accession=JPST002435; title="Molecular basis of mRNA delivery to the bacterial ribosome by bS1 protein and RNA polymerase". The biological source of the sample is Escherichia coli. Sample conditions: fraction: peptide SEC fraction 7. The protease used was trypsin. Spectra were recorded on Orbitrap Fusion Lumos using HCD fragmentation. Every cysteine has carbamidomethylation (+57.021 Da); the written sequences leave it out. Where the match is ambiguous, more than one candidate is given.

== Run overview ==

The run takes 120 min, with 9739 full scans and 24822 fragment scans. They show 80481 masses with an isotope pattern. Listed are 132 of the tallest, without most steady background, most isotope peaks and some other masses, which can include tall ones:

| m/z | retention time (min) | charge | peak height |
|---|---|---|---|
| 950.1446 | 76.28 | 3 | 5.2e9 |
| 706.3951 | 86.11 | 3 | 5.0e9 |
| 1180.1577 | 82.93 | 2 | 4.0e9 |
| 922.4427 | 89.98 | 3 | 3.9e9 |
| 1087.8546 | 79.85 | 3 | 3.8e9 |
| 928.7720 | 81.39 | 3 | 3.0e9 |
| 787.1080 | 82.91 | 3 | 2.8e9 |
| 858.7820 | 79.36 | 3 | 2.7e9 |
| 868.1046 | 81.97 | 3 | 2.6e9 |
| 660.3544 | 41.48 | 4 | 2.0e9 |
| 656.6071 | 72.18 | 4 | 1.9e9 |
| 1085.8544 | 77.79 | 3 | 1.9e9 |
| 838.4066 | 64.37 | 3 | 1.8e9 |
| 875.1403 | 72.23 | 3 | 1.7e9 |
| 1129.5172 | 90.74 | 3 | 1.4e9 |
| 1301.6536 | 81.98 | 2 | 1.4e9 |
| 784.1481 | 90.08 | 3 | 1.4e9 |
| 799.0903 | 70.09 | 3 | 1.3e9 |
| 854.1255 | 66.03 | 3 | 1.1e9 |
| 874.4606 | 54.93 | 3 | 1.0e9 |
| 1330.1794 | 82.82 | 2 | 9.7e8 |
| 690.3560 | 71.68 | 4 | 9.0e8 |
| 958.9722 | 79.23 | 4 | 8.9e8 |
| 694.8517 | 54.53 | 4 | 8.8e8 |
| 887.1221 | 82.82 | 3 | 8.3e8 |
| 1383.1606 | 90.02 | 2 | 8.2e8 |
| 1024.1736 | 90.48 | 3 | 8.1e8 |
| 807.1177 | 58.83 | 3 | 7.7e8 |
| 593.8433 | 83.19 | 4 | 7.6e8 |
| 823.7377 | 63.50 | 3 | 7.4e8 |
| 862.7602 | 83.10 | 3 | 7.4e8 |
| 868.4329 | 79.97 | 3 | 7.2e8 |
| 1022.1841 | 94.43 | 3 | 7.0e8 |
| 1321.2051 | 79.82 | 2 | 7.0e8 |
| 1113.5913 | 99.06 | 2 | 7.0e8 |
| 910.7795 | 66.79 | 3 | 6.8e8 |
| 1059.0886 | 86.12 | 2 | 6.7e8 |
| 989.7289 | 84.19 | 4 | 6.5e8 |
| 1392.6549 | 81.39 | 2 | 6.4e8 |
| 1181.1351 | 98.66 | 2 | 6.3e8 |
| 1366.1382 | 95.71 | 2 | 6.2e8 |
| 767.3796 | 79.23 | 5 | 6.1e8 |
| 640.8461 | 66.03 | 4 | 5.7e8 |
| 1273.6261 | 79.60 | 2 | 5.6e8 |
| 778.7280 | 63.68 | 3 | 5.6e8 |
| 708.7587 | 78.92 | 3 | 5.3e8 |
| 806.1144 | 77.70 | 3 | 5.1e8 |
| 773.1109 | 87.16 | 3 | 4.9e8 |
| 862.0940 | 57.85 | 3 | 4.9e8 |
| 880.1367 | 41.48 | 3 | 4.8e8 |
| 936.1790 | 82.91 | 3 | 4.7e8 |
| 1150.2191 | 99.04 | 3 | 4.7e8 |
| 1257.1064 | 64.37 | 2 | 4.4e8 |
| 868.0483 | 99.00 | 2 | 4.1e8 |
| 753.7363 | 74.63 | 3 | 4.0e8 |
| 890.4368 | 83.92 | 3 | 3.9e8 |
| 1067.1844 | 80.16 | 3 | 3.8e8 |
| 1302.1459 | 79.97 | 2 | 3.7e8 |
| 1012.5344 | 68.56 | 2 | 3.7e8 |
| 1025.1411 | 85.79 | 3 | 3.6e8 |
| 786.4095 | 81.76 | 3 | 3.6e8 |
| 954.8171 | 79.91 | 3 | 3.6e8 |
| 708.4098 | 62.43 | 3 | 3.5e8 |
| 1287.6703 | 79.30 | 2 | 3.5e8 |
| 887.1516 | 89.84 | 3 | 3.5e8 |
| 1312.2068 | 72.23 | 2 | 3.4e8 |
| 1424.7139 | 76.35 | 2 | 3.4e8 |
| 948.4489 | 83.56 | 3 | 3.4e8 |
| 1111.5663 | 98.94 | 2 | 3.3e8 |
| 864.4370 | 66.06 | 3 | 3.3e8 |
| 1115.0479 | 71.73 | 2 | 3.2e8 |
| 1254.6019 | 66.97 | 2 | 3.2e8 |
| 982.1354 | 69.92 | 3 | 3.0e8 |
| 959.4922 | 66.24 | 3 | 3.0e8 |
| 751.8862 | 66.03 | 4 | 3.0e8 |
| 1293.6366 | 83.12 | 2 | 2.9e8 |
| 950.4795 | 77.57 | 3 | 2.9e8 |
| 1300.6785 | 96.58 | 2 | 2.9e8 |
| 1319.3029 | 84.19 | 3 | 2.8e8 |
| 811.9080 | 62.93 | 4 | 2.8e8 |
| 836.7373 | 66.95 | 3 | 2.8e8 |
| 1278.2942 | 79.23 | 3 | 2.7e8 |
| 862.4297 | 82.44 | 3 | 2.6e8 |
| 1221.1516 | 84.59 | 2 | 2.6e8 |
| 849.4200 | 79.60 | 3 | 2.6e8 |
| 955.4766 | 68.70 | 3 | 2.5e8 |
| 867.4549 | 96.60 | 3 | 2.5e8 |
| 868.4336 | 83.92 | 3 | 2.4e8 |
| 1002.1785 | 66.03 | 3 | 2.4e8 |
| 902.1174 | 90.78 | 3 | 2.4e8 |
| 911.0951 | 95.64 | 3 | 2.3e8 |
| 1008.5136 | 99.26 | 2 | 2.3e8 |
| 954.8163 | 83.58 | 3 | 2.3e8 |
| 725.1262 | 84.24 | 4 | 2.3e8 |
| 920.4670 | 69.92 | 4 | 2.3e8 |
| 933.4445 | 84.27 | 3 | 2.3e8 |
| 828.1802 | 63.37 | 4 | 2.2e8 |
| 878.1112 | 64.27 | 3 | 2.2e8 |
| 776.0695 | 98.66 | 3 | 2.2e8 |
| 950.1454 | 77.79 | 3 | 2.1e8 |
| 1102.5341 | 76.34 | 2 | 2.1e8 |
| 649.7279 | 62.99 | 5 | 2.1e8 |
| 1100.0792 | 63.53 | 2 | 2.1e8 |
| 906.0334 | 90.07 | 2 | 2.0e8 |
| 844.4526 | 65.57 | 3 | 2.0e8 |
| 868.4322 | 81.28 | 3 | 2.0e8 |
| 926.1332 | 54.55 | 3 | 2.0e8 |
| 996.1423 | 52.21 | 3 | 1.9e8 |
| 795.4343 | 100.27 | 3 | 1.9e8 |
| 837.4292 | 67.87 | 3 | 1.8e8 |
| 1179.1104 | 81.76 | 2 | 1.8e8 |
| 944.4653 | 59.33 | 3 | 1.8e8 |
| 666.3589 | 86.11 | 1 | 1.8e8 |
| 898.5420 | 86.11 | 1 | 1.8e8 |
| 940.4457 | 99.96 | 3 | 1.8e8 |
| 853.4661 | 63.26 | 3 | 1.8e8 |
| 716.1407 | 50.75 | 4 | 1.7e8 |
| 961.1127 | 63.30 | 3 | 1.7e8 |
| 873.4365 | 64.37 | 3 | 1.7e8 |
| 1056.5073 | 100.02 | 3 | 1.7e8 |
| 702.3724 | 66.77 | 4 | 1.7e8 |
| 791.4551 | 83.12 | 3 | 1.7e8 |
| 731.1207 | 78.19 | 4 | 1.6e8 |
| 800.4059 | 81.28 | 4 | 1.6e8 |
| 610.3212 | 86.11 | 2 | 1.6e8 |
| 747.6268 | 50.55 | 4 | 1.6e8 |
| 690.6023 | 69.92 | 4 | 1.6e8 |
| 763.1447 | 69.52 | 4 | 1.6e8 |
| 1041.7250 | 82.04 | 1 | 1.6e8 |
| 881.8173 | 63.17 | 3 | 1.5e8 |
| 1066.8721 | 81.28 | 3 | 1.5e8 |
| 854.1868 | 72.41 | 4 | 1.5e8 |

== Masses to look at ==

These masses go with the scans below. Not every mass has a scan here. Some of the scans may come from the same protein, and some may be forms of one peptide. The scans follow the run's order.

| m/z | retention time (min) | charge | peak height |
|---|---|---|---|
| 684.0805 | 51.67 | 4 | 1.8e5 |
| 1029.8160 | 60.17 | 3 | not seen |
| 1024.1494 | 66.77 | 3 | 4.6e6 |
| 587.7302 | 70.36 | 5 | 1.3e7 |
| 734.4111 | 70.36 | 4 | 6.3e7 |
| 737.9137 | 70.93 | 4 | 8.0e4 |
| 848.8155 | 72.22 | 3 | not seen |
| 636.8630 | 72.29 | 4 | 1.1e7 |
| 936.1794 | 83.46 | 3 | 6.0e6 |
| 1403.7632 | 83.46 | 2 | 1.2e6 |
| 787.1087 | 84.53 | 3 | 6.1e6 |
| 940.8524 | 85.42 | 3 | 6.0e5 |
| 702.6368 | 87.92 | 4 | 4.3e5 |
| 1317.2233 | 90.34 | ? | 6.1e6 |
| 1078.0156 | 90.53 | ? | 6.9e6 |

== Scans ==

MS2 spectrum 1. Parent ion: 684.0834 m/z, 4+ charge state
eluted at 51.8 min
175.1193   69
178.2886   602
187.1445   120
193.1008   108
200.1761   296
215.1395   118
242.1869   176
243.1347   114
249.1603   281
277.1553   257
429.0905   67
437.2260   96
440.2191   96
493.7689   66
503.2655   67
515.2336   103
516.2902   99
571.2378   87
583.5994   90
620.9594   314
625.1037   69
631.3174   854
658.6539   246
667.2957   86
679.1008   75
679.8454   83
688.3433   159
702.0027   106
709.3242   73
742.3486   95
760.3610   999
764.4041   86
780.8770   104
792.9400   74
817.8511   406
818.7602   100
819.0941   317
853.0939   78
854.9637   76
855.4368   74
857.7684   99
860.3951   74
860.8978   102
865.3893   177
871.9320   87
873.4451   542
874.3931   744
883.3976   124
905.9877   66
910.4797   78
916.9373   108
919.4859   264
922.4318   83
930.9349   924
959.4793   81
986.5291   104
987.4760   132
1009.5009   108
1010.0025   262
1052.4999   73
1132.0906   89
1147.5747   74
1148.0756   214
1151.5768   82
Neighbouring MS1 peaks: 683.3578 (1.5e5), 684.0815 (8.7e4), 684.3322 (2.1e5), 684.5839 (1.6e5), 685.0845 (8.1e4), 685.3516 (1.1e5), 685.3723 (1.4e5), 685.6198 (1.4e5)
Matches:
1. HPEGEFSVDKGYACGLLLEN[Deamidated]GGNLR (90%)
Ion assignments:
m/z 760.3610: y7
m/z 930.9349: b17^2
m/z 631.3174: y6
m/z 874.3931: b16^2
m/z 873.4451: y8
m/z 817.8511: b15^2
m/z 620.9594: b17^3
m/z 1010.0025: y19-H2O^2
m/z 658.6539: b18^3
m/z 865.3893: b8-H2O
m/z 987.4760: b18^2
m/z 883.3976: b8
m/z 215.1395: int LE-CO
m/z 243.1347: int LE
m/z 986.5291: y9
m/z 516.2902: y5
m/z 437.2260: y8^2
m/z 742.3486: y7-H2O
m/z 855.4368: y8-H2O
m/z 709.3242: b13^2
m/z 175.1193: y1
m/z 493.7689: y9^2

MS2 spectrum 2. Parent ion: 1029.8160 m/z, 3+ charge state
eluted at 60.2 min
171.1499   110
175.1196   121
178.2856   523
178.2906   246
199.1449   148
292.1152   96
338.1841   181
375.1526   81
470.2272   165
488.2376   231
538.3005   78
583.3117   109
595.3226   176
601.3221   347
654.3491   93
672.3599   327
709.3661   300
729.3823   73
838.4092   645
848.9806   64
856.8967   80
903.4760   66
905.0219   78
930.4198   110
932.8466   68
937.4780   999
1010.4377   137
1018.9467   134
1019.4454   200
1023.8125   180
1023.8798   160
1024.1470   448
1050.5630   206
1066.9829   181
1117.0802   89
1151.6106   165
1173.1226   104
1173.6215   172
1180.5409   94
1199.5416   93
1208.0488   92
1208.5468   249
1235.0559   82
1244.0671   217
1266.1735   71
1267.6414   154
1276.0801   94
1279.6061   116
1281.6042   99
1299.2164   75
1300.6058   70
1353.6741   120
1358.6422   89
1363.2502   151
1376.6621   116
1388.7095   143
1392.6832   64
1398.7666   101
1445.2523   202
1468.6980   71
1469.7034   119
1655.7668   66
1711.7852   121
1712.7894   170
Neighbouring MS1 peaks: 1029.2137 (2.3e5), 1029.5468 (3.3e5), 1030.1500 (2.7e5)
Matches:
1. ASDTLLAGGTM[Oxidation]NNLGGEDSDTIVENGSIYR as its M+1 isotope (80%)
2. ASDTLLAGGTM[Oxidation]N[Deamidated]NLGGEDSDTIVENGSIYR (5%)
Ion assignments for the first candidate:
m/z 937.4780: y8
m/z 838.4092: y7
m/z 1024.1470: prec-NH3^3 M+1
m/z 601.3221: b6
m/z 672.3599: b7
m/z 709.3661: y6
m/z 1208.5468: y23^2 M+1
m/z 488.2376: b5
m/z 1050.5630: y9
m/z 338.1841: y2
m/z 1023.8125: prec-NH3^3
m/z 595.3226: y5
m/z 1712.7894: y16 M+1
m/z 470.2272: b5-H2O
m/z 1151.6106: y10
m/z 175.1196: y1
m/z 1711.7852: y16
m/z 1353.6741: y12
m/z 1469.7034: y13 M+1
m/z 583.3117: b6-H2O
m/z 654.3491: b7-H2O
m/z 1199.5416: y23-NH3^2
m/z 1208.0488: y23^2
m/z 1358.6422: b14-NH3
m/z 1235.0559: y24-NH3^2
m/z 375.1526: b4
m/z 538.3005: y4
m/z 729.3823: b8
m/z 1468.6980: y13

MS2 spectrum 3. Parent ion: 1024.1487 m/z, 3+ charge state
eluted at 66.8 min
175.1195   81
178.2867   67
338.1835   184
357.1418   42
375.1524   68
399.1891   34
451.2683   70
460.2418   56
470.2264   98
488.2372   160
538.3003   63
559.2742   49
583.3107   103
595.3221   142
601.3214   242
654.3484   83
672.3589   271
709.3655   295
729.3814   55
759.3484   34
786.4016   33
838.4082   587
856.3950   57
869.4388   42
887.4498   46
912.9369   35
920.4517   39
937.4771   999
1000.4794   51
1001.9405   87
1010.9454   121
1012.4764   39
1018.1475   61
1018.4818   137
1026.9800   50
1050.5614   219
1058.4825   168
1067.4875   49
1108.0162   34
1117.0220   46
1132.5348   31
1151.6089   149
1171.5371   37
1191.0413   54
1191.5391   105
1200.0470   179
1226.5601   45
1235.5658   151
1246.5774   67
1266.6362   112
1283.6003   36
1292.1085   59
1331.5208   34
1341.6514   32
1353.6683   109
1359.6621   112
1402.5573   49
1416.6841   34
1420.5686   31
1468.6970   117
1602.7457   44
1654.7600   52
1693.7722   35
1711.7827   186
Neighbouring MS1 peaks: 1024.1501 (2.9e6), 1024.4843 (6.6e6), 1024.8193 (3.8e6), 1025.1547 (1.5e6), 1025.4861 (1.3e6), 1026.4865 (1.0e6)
Matches:
1. ASDTLLAGGTMNNLGGEDSDTIVENGSIYR (99%)
Ion assignments:
m/z 937.4771: y8
m/z 838.4082: y7
m/z 709.3655: y6
m/z 672.3589: b7
m/z 601.3214: b6
m/z 1050.5614: y9
m/z 1711.7827: y16
m/z 338.1835: y2
m/z 1200.0470: y23^2
m/z 488.2372: b5
m/z 1235.5658: y24^2
m/z 1151.6089: y10
m/z 595.3221: y5
m/z 1018.4818: b11
m/z 1468.6970: y13
m/z 1359.6621: b14
m/z 1266.6362: y11
m/z 1353.6683: y12
m/z 1191.5391: y23-NH3^2
m/z 583.3107: b6-H2O
m/z 470.2264: b5-H2O
m/z 654.3484: b7-H2O
m/z 175.1195: y1
m/z 451.2683: y3
m/z 375.1524: b4
m/z 1246.5774: b13
m/z 538.3003: y4
m/z 1018.1475: prec-H2O^3
m/z 1292.1085: y25^2
m/z 856.3950: y16^2
m/z 460.2418: y8-H2O^2
m/z 729.3814: b8
m/z 1191.0413: y23-H2O^2
m/z 1654.7600: y15
m/z 1000.4794: b11-H2O
m/z 1026.9800: y19^2
m/z 887.4498: b10
m/z 1226.5601: y24-H2O^2
m/z 1602.7457: b17
m/z 357.1418: b4-H2O
m/z 869.4388: b10-H2O
m/z 920.4517: y8-NH3
m/z 1171.5371: y22^2
m/z 1283.6003: y25-NH3^2
m/z 912.9369: y17^2
m/z 1693.7722: y16-H2O
m/z 1416.6841: b15
m/z 786.4016: b9
m/z 1341.6514: b14-H2O
m/z 1132.5348: b12

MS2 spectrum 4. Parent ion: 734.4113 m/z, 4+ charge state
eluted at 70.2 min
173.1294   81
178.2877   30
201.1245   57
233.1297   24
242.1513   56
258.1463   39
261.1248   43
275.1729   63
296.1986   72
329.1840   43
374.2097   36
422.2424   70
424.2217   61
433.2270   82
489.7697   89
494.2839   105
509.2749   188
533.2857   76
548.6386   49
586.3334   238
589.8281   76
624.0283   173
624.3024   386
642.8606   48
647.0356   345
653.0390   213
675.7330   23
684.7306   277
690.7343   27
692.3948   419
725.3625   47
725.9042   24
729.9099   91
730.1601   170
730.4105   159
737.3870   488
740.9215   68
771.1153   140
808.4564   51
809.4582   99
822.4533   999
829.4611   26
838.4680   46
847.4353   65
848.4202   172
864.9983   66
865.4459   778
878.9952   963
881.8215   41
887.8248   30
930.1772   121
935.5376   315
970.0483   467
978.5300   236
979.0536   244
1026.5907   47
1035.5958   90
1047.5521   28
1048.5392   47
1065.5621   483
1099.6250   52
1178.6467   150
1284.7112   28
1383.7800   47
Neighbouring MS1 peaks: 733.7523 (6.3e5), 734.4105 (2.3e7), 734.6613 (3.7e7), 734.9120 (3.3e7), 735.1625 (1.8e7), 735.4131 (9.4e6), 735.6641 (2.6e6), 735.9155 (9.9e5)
Matches:
1. KDFGKRPQVLDVPYLLSIQLDSFQK (99%)
Ion assignments:
m/z 822.4533: b14^2
m/z 878.9952: b15^2
m/z 865.4459: y7
m/z 737.3870: y6
m/z 1065.5621: y9
m/z 970.0483: b17-H2O^2
m/z 692.3948: b12^2
m/z 624.3024: y5
m/z 935.5376: b16^2
m/z 979.0536: b17^2
m/z 586.3334: b15^3
m/z 978.5300: y8
m/z 653.0390: b17^3
m/z 509.2749: y4
m/z 624.0283: b16^3
m/z 848.4202: y7-NH3
m/z 730.1601: prec-NH3^4
m/z 730.4105: prec-NH3^4 M+1
m/z 1178.6467: y10
m/z 771.1153: b20^3
m/z 930.1772: b24^3
m/z 494.2839: b13^3
m/z 809.4582: b21^3
m/z 729.9099: prec-H2O^4
m/z 1035.5958: b18^2
m/z 489.7697: y8^2
m/z 433.2270: y7^2
m/z 173.1294: int LS-CO
m/z 589.8281: y10^2
m/z 533.2857: y9^2
m/z 422.2424: y3
m/z 740.9215: b13^2
m/z 847.4353: y7-H2O
m/z 275.1729: y2
m/z 424.2217: y7-H2O^2
m/z 201.1245: int LS
m/z 242.1513: int IQ
m/z 1099.6250: b19^2
m/z 548.6386: b14^3
m/z 642.8606: b11^2
m/z 1026.5907: b18-H2O^2
m/z 1048.5392: y9-NH3
m/z 1383.7800: b12
m/z 838.4680: b22^3
m/z 329.1840: int SIQ
m/z 261.1248: int PY
m/z 258.1463: y2-NH3
m/z 374.2097: int PYL
m/z 1284.7112: b11
m/z 1047.5521: y9-H2O
m/z 690.7343: b18^3
m/z 233.1297: int PY-CO

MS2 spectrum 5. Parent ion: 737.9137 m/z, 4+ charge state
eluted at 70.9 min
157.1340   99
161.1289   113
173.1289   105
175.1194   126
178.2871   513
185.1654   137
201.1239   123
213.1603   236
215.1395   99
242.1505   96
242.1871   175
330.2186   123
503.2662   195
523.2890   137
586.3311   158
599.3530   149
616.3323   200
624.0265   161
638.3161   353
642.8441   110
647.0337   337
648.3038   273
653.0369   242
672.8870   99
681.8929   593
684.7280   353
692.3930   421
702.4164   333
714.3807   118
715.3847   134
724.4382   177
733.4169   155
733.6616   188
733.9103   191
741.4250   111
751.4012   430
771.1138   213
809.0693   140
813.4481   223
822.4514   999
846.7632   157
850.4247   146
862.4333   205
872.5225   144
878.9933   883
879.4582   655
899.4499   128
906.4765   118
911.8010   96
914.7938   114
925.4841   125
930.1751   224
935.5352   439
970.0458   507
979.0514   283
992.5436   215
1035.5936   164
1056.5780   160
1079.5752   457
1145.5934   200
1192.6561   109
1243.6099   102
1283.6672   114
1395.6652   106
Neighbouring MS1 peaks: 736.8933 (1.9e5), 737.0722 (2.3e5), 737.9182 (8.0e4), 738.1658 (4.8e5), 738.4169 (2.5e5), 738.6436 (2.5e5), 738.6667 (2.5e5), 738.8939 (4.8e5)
Matches: none found

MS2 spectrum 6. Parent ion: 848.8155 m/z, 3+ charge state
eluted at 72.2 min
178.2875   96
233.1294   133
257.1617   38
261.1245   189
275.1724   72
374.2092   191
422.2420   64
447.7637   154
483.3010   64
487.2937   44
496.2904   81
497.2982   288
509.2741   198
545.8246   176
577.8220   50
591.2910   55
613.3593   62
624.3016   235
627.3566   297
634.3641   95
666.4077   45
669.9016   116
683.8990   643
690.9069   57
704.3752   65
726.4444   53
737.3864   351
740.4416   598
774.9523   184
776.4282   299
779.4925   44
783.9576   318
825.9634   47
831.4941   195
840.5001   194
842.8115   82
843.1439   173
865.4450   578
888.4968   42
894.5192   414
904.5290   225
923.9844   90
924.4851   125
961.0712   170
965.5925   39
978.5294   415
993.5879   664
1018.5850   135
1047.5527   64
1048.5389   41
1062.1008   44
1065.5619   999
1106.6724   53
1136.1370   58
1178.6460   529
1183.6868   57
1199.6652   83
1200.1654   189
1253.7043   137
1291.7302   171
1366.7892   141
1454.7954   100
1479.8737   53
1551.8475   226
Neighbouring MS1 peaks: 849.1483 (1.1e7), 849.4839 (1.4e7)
Against scan 4, this peptide measures about 390.19 Da lighter. Shared peaks include scan 4's y3, y4, y5, y6, y7, y8, y9 and y10. Moved by the same mass, divided by the ion's charge: that scan's b11 to 894.5192 (b8 here), b11^2 to 447.7637 (b8^2 here), b12 to 993.5879 (b9 here), b12^2 to 497.2982 (b9^2 here), b13^2 to 545.8246 (b10^2 here).
Matches:
1. GKRPQVLDVPYLLSIQLDSFQK (99%)
Ion assignments:
m/z 1065.5619: y9
m/z 993.5879: b9
m/z 683.8990: b12^2
m/z 740.4416: b13^2
m/z 865.4450: y7
m/z 1178.6460: y10
m/z 978.5294: y8
m/z 894.5192: b8
m/z 737.3864: y6
m/z 783.9576: b14^2
m/z 776.4282: y13^2
m/z 627.3566: b11^2
m/z 497.2982: b9^2
m/z 624.3016: y5
m/z 1551.8475: y13
m/z 904.5290: b16^2
m/z 509.2741: y4
m/z 831.4941: b15-H2O^2
m/z 840.5001: b15^2
m/z 374.2092: int PYL
m/z 1200.1654: b21^2 M+1
m/z 261.1245: int PY
m/z 774.9523: b14-H2O^2
m/z 545.8246: b10^2
m/z 843.1439: prec-NH3^3
m/z 1291.7302: y11
m/z 961.0712: b17^2
m/z 447.7637: b8^2
m/z 1366.7892: b12
m/z 1253.7043: b11
m/z 1018.5850: b18^2
m/z 233.1294: int PY-CO
m/z 1454.7954: y12
m/z 1199.6652: b21^2
m/z 842.8115: prec-H2O^3
m/z 275.1724: y2
m/z 422.2420: y3
m/z 1047.5527: y9-H2O
m/z 1479.8737: b13
m/z 825.9634: y14^2
m/z 666.4077: b6
m/z 1062.1008: b19^2
m/z 779.4925: b7
m/z 487.2937: int PYLL
m/z 1048.5389: y9-NH3
m/z 965.5925: a9
m/z 257.1617: y2-H2O

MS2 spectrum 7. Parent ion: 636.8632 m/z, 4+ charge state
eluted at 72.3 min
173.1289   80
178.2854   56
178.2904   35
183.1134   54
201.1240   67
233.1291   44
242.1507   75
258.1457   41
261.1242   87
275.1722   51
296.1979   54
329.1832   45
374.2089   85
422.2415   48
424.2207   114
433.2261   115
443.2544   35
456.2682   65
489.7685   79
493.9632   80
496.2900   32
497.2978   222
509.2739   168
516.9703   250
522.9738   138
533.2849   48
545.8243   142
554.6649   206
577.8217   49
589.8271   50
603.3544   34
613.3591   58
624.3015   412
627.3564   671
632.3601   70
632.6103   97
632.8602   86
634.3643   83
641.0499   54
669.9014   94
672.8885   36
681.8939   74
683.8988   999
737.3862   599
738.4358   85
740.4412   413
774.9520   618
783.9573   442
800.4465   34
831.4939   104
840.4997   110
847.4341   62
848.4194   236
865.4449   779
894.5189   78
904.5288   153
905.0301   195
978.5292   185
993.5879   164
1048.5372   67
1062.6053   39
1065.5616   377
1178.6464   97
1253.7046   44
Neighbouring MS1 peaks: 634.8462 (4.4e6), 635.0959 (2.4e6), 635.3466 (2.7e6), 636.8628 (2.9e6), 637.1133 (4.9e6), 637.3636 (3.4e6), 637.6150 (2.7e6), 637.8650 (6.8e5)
The same neutral mass as scan 6, at another charge and at about the same time. Recurring here: that scan's y3, y4, y5, y6, y7, y8, y9 and y10.
Matches:
1. GKRPQVLDVPYLLSIQLDSFQK (99%)
Ion assignments:
m/z 683.8988: b12^2
m/z 865.4449: y7
m/z 627.3564: b11^2
m/z 774.9520: b14-H2O^2
m/z 737.3862: y6
m/z 783.9573: b14^2
m/z 740.4412: b13^2
m/z 624.3015: y5
m/z 1065.5616: y9
m/z 848.4194: y7-NH3
m/z 497.2978: b9^2
m/z 905.0301: b16^2 M+1
m/z 978.5292: y8
m/z 509.2739: y4
m/z 993.5879: b9
m/z 904.5288: b16^2
m/z 545.8243: b10^2
m/z 522.9738: b14^3
m/z 433.2261: y7^2
m/z 424.2207: y7-H2O^2
m/z 840.4997: b15^2
m/z 831.4939: b15-H2O^2
m/z 632.6103: prec-NH3^4
m/z 1178.6464: y10
m/z 261.1242: int PY
m/z 632.8602: prec-NH3^4 M+1
m/z 374.2089: int PYL
m/z 173.1289: int LS-CO
m/z 493.9632: b13^3
m/z 489.7685: y8^2
m/z 894.5189: b8
m/z 242.1507: int IQ
m/z 632.3601: prec-H2O^4
m/z 1048.5372: y9-NH3
m/z 201.1240: int LS
m/z 456.2682: b12^3
m/z 847.4341: y7-H2O
m/z 641.0499: b17^3
m/z 183.1134: int LS-H2O
m/z 275.1722: y2
m/z 589.8271: y10^2
m/z 533.2849: y9^2
m/z 422.2415: y3
m/z 329.1832: int SIQ
m/z 233.1291: int PY-CO
m/z 1253.7046: b11
m/z 258.1457: y2-NH3
m/z 603.3544: b16^3

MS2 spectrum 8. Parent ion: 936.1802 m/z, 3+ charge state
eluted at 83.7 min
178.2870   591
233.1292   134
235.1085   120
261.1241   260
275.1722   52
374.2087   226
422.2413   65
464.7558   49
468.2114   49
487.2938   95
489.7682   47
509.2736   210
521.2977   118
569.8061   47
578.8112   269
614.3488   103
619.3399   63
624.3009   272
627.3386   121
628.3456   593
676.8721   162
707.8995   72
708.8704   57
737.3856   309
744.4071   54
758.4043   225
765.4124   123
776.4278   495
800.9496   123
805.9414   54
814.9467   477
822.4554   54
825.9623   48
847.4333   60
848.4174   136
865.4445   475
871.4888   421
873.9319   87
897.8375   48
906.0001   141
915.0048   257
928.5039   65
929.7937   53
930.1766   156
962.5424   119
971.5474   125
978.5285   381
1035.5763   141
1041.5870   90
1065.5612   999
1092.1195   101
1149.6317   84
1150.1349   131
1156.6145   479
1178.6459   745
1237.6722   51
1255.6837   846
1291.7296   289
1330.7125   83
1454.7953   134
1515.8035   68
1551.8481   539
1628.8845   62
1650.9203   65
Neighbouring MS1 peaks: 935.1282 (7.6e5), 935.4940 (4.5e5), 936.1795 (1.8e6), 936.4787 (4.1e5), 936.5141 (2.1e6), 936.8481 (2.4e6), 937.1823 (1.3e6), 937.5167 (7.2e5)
Compared with scan 4, the neutral mass is about 128.10 Da lighter. Recurring here: scan 4's y4, y5, y6, y7, y8, y8^2, y9 and y10. Moved by the same mass, divided by the ion's charge: scan 4's b11 to 1156.6145 (b10 here), b11^2 to 578.8112 (b10^2 here), b12 to 1255.6837 (b11 here), b12^2 to 628.3456 (b11^2 here), b13^2 to 676.8721 (b12^2 here).
Matches:
1. DFGKRPQVLDVPYLLSIQLDSFQK (99%)
Ion assignments:
m/z 1065.5612: y9
m/z 1255.6837: b11
m/z 1178.6459: y10
m/z 628.3456: b11^2
m/z 1551.8481: y13
m/z 776.4278: y13^2
m/z 1156.6145: b10
m/z 814.9467: b14^2
m/z 865.4445: y7
m/z 871.4888: b15^2
m/z 978.5285: y8
m/z 737.3856: y6
m/z 1291.7296: y11
m/z 624.3009: y5
m/z 578.8112: b10^2
m/z 261.1241: int PY
m/z 915.0048: b16^2
m/z 374.2087: int PYL
m/z 758.4043: b13^2
m/z 509.2736: y4
m/z 676.8721: b12^2
m/z 930.1766: prec-H2O^3
m/z 906.0001: b16-H2O^2
m/z 1035.5763: b18^2
m/z 848.4174: y7-NH3
m/z 233.1292: int PY-CO
m/z 1454.7953: y12
m/z 1150.1349: b20^2 M+1
m/z 971.5474: b17^2
m/z 235.1085: a2
m/z 962.5424: b17-H2O^2
m/z 521.2977: b9^2
m/z 1092.1195: b19^2
m/z 487.2938: int PYLL
m/z 1041.5870: b9
m/z 1149.6317: b20^2
m/z 1330.7125: b23^2
m/z 1515.8035: b13
m/z 928.5039: b8
m/z 1650.9203: y14
m/z 422.2413: y3
m/z 619.3399: b11-H2O^2
m/z 1628.8845: b14
m/z 847.4333: y7-H2O
m/z 805.9414: b14-H2O^2
m/z 275.1722: y2
m/z 1237.6722: b11-H2O
m/z 464.7558: b8^2
m/z 897.8375: y23^3
m/z 825.9623: y14^2
m/z 569.8061: b10-H2O^2
m/z 489.7682: y8^2

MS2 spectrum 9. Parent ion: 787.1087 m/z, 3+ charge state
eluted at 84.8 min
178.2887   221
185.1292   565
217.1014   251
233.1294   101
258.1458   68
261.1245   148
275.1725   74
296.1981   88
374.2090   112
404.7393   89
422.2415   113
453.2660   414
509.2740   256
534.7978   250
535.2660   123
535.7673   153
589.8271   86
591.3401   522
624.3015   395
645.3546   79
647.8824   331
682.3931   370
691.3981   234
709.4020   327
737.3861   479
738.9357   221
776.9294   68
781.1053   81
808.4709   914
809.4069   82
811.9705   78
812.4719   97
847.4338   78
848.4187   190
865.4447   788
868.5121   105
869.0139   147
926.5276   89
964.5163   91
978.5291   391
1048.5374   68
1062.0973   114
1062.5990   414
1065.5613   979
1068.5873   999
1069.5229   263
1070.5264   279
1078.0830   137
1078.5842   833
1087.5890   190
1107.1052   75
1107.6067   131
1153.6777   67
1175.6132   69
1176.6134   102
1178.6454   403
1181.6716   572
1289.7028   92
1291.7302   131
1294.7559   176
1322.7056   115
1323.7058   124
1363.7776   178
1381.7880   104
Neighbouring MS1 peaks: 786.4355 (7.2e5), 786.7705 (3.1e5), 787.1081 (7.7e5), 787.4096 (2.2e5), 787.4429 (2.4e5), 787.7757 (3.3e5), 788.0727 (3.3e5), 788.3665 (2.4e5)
Against scan 7, the neutral mass is about 185.12 Da lighter. Recurring here: that scan's y4, y5, y6, y7, y8, y9, y10 and y10^2. Moved by the same mass, divided by the ion's charge: scan 7's b8 to 709.4020 (b6 here), b9 to 808.4709 (b7 here), b9^2 to 404.7393 (b7^2 here), b10^2 to 453.2660 (b8^2 here), b11 to 1068.5873 (b9 here).
Matches:
1. RPQVLDVPYLLSIQLDSFQK (98%)
Ion assignments:
m/z 1068.5873: b9
m/z 1065.5613: y9
m/z 808.4709: b7
m/z 865.4447: y7
m/z 1181.6716: b10
m/z 591.3401: b10^2
m/z 737.3861: y6
m/z 453.2660: b8^2
m/z 1178.6454: y10
m/z 624.3015: y5
m/z 978.5291: y8
m/z 682.3931: b12-H2O^2
m/z 647.8824: b11^2
m/z 709.4020: b6
m/z 509.2740: y4
m/z 534.7978: b9^2
m/z 691.3981: b12^2
m/z 738.9357: b13-H2O^2
m/z 848.4187: y7-NH3
m/z 1363.7776: b12-H2O
m/z 1294.7559: b11
m/z 261.1245: int PY
m/z 869.0139: b15^2 M+1
m/z 1291.7302: y11
m/z 1107.6067: b19^2 M+1
m/z 422.2415: y3
m/z 374.2090: int PYL
m/z 868.5121: b15^2
m/z 1381.7880: b12
m/z 233.1294: int PY-CO
m/z 812.4719: b14^2 M+1
m/z 404.7393: b7^2
m/z 589.8271: y10^2
m/z 781.1053: prec-H2O^3
m/z 811.9705: b14^2
m/z 847.4338: y7-H2O
m/z 1107.1052: b19^2
m/z 275.1725: y2
m/z 1048.5374: y9-NH3
m/z 258.1458: y2-NH3
m/z 1153.6777: a10

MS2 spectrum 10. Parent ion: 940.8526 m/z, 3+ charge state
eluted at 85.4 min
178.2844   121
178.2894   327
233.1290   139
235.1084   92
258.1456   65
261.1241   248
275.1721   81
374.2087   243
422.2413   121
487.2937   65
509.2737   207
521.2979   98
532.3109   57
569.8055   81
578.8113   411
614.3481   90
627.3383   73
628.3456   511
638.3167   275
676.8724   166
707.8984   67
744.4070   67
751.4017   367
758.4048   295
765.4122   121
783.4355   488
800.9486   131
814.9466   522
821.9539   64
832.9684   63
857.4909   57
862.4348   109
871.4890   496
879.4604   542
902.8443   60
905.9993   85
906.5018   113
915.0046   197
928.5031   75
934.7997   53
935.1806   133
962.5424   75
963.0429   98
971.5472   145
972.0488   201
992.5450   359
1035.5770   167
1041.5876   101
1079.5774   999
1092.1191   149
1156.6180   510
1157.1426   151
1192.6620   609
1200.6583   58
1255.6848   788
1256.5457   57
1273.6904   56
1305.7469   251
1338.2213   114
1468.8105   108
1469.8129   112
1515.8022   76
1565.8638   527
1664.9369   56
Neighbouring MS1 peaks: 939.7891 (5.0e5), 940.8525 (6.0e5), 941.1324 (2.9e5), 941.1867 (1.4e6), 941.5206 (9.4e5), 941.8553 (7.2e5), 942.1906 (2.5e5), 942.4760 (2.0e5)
Matches: unknown

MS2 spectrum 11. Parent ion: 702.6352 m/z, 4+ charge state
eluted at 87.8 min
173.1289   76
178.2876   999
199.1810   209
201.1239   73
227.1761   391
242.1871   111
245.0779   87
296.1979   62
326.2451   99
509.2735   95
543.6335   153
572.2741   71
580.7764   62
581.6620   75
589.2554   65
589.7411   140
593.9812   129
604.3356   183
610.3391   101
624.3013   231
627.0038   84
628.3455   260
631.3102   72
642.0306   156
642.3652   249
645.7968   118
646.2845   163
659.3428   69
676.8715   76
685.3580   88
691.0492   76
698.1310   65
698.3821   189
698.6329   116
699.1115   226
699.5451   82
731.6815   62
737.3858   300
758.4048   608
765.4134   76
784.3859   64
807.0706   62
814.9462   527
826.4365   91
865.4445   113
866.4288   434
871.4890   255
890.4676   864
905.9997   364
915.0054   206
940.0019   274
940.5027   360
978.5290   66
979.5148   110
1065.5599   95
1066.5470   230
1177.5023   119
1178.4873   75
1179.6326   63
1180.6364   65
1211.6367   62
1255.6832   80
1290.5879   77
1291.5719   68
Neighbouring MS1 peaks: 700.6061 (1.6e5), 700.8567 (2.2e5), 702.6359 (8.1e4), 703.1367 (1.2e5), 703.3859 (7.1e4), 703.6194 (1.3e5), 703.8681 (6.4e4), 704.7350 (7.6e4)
Relative to scan 8, the neutral mass is about 0.99 Da heavier. Recurring here: scan 8's b12^2, b13^2, b14^2, b15^2, b16^2, y4, y5 and y6. Moved by the same mass: scan 8's y7 to 866.4288, y8 to 979.5148, y9 to 1066.5470, y10 to 1179.6326.
Matches:
1. DFGKRPQVLDVPYLLSIQ[Deamidated]LDSFQK (90%)
2. DFGKRPQVLDVPYLLSIQLDSFQK as its M+1 isotope (5%)
Ion assignments for the first candidate:
m/z 758.4048: b13^2
m/z 814.9462: b14^2
m/z 866.4288: y7
m/z 227.1761: int LL
m/z 905.9997: b16-H2O^2
m/z 940.5027: y16^2
m/z 737.3858: y6
m/z 628.3455: b11^2
m/z 871.4890: b15^2
m/z 624.3013: y5
m/z 1066.5470: y9
m/z 199.1810: int LL-CO
m/z 915.0054: b16^2
m/z 698.3821: prec-NH3^4
m/z 543.6335: b14^3
m/z 698.6329: prec-NH3^4 M+1
m/z 979.5148: y8
m/z 610.3391: b16^3
m/z 509.2735: y4
m/z 1255.6832: b11
m/z 691.0492: b18^3
m/z 173.1289: int LS-CO
m/z 676.8715: b12^2
m/z 201.1239: int LS
m/z 1180.6364: y10 M+1
m/z 698.1310: prec-H2O^4
m/z 1179.6326: y10

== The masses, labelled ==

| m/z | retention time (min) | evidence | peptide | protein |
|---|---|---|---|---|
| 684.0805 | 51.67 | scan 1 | HPEGEFSVDKGYACGLLLEN[Deamidated]GGNLR | ydhQ |
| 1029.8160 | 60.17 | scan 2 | ASDTLLAGGTM[Oxidation]NNLGGEDSDTIVENGSIYR as its M+1 isotope (uncertain) | ydhQ |
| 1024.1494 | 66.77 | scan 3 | ASDTLLAGGTMNNLGGEDSDTIVENGSIYR | ydhQ |
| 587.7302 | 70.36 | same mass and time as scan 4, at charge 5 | KDFGKRPQVLDVPYLLSIQLDSFQK | rpoB |
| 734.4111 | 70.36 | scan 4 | KDFGKRPQVLDVPYLLSIQLDSFQK | rpoB |
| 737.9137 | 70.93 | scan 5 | not assigned | - |
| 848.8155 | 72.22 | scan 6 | GKRPQVLDVPYLLSIQLDSFQK | rpoB |
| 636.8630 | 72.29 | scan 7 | GKRPQVLDVPYLLSIQLDSFQK | rpoB |
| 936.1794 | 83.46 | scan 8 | DFGKRPQVLDVPYLLSIQLDSFQK | rpoB |
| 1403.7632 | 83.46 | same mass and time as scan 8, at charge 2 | DFGKRPQVLDVPYLLSIQLDSFQK | rpoB |
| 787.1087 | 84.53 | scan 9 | RPQVLDVPYLLSIQLDSFQK | rpoB |
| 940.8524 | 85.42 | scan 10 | not assigned | - |
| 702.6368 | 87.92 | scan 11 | DFGKRPQVLDVPYLLSIQ[Deamidated]LDSFQK | rpoB |
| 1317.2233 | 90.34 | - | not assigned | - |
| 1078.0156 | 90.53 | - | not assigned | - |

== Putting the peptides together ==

- Scans 1, 2 and 3: 2 peptides of Protein YdhQ (ydhQ, P77552). These scans cover residues 102-126 and 186-215 of its 418 residues.
- Scans 4, 6, 7, 8, 9 and 11: 4 peptides of DNA-directed RNA polymerase subunit beta (rpoB, P0A8V4). These scans cover residues 13-37 of its 1342 residues.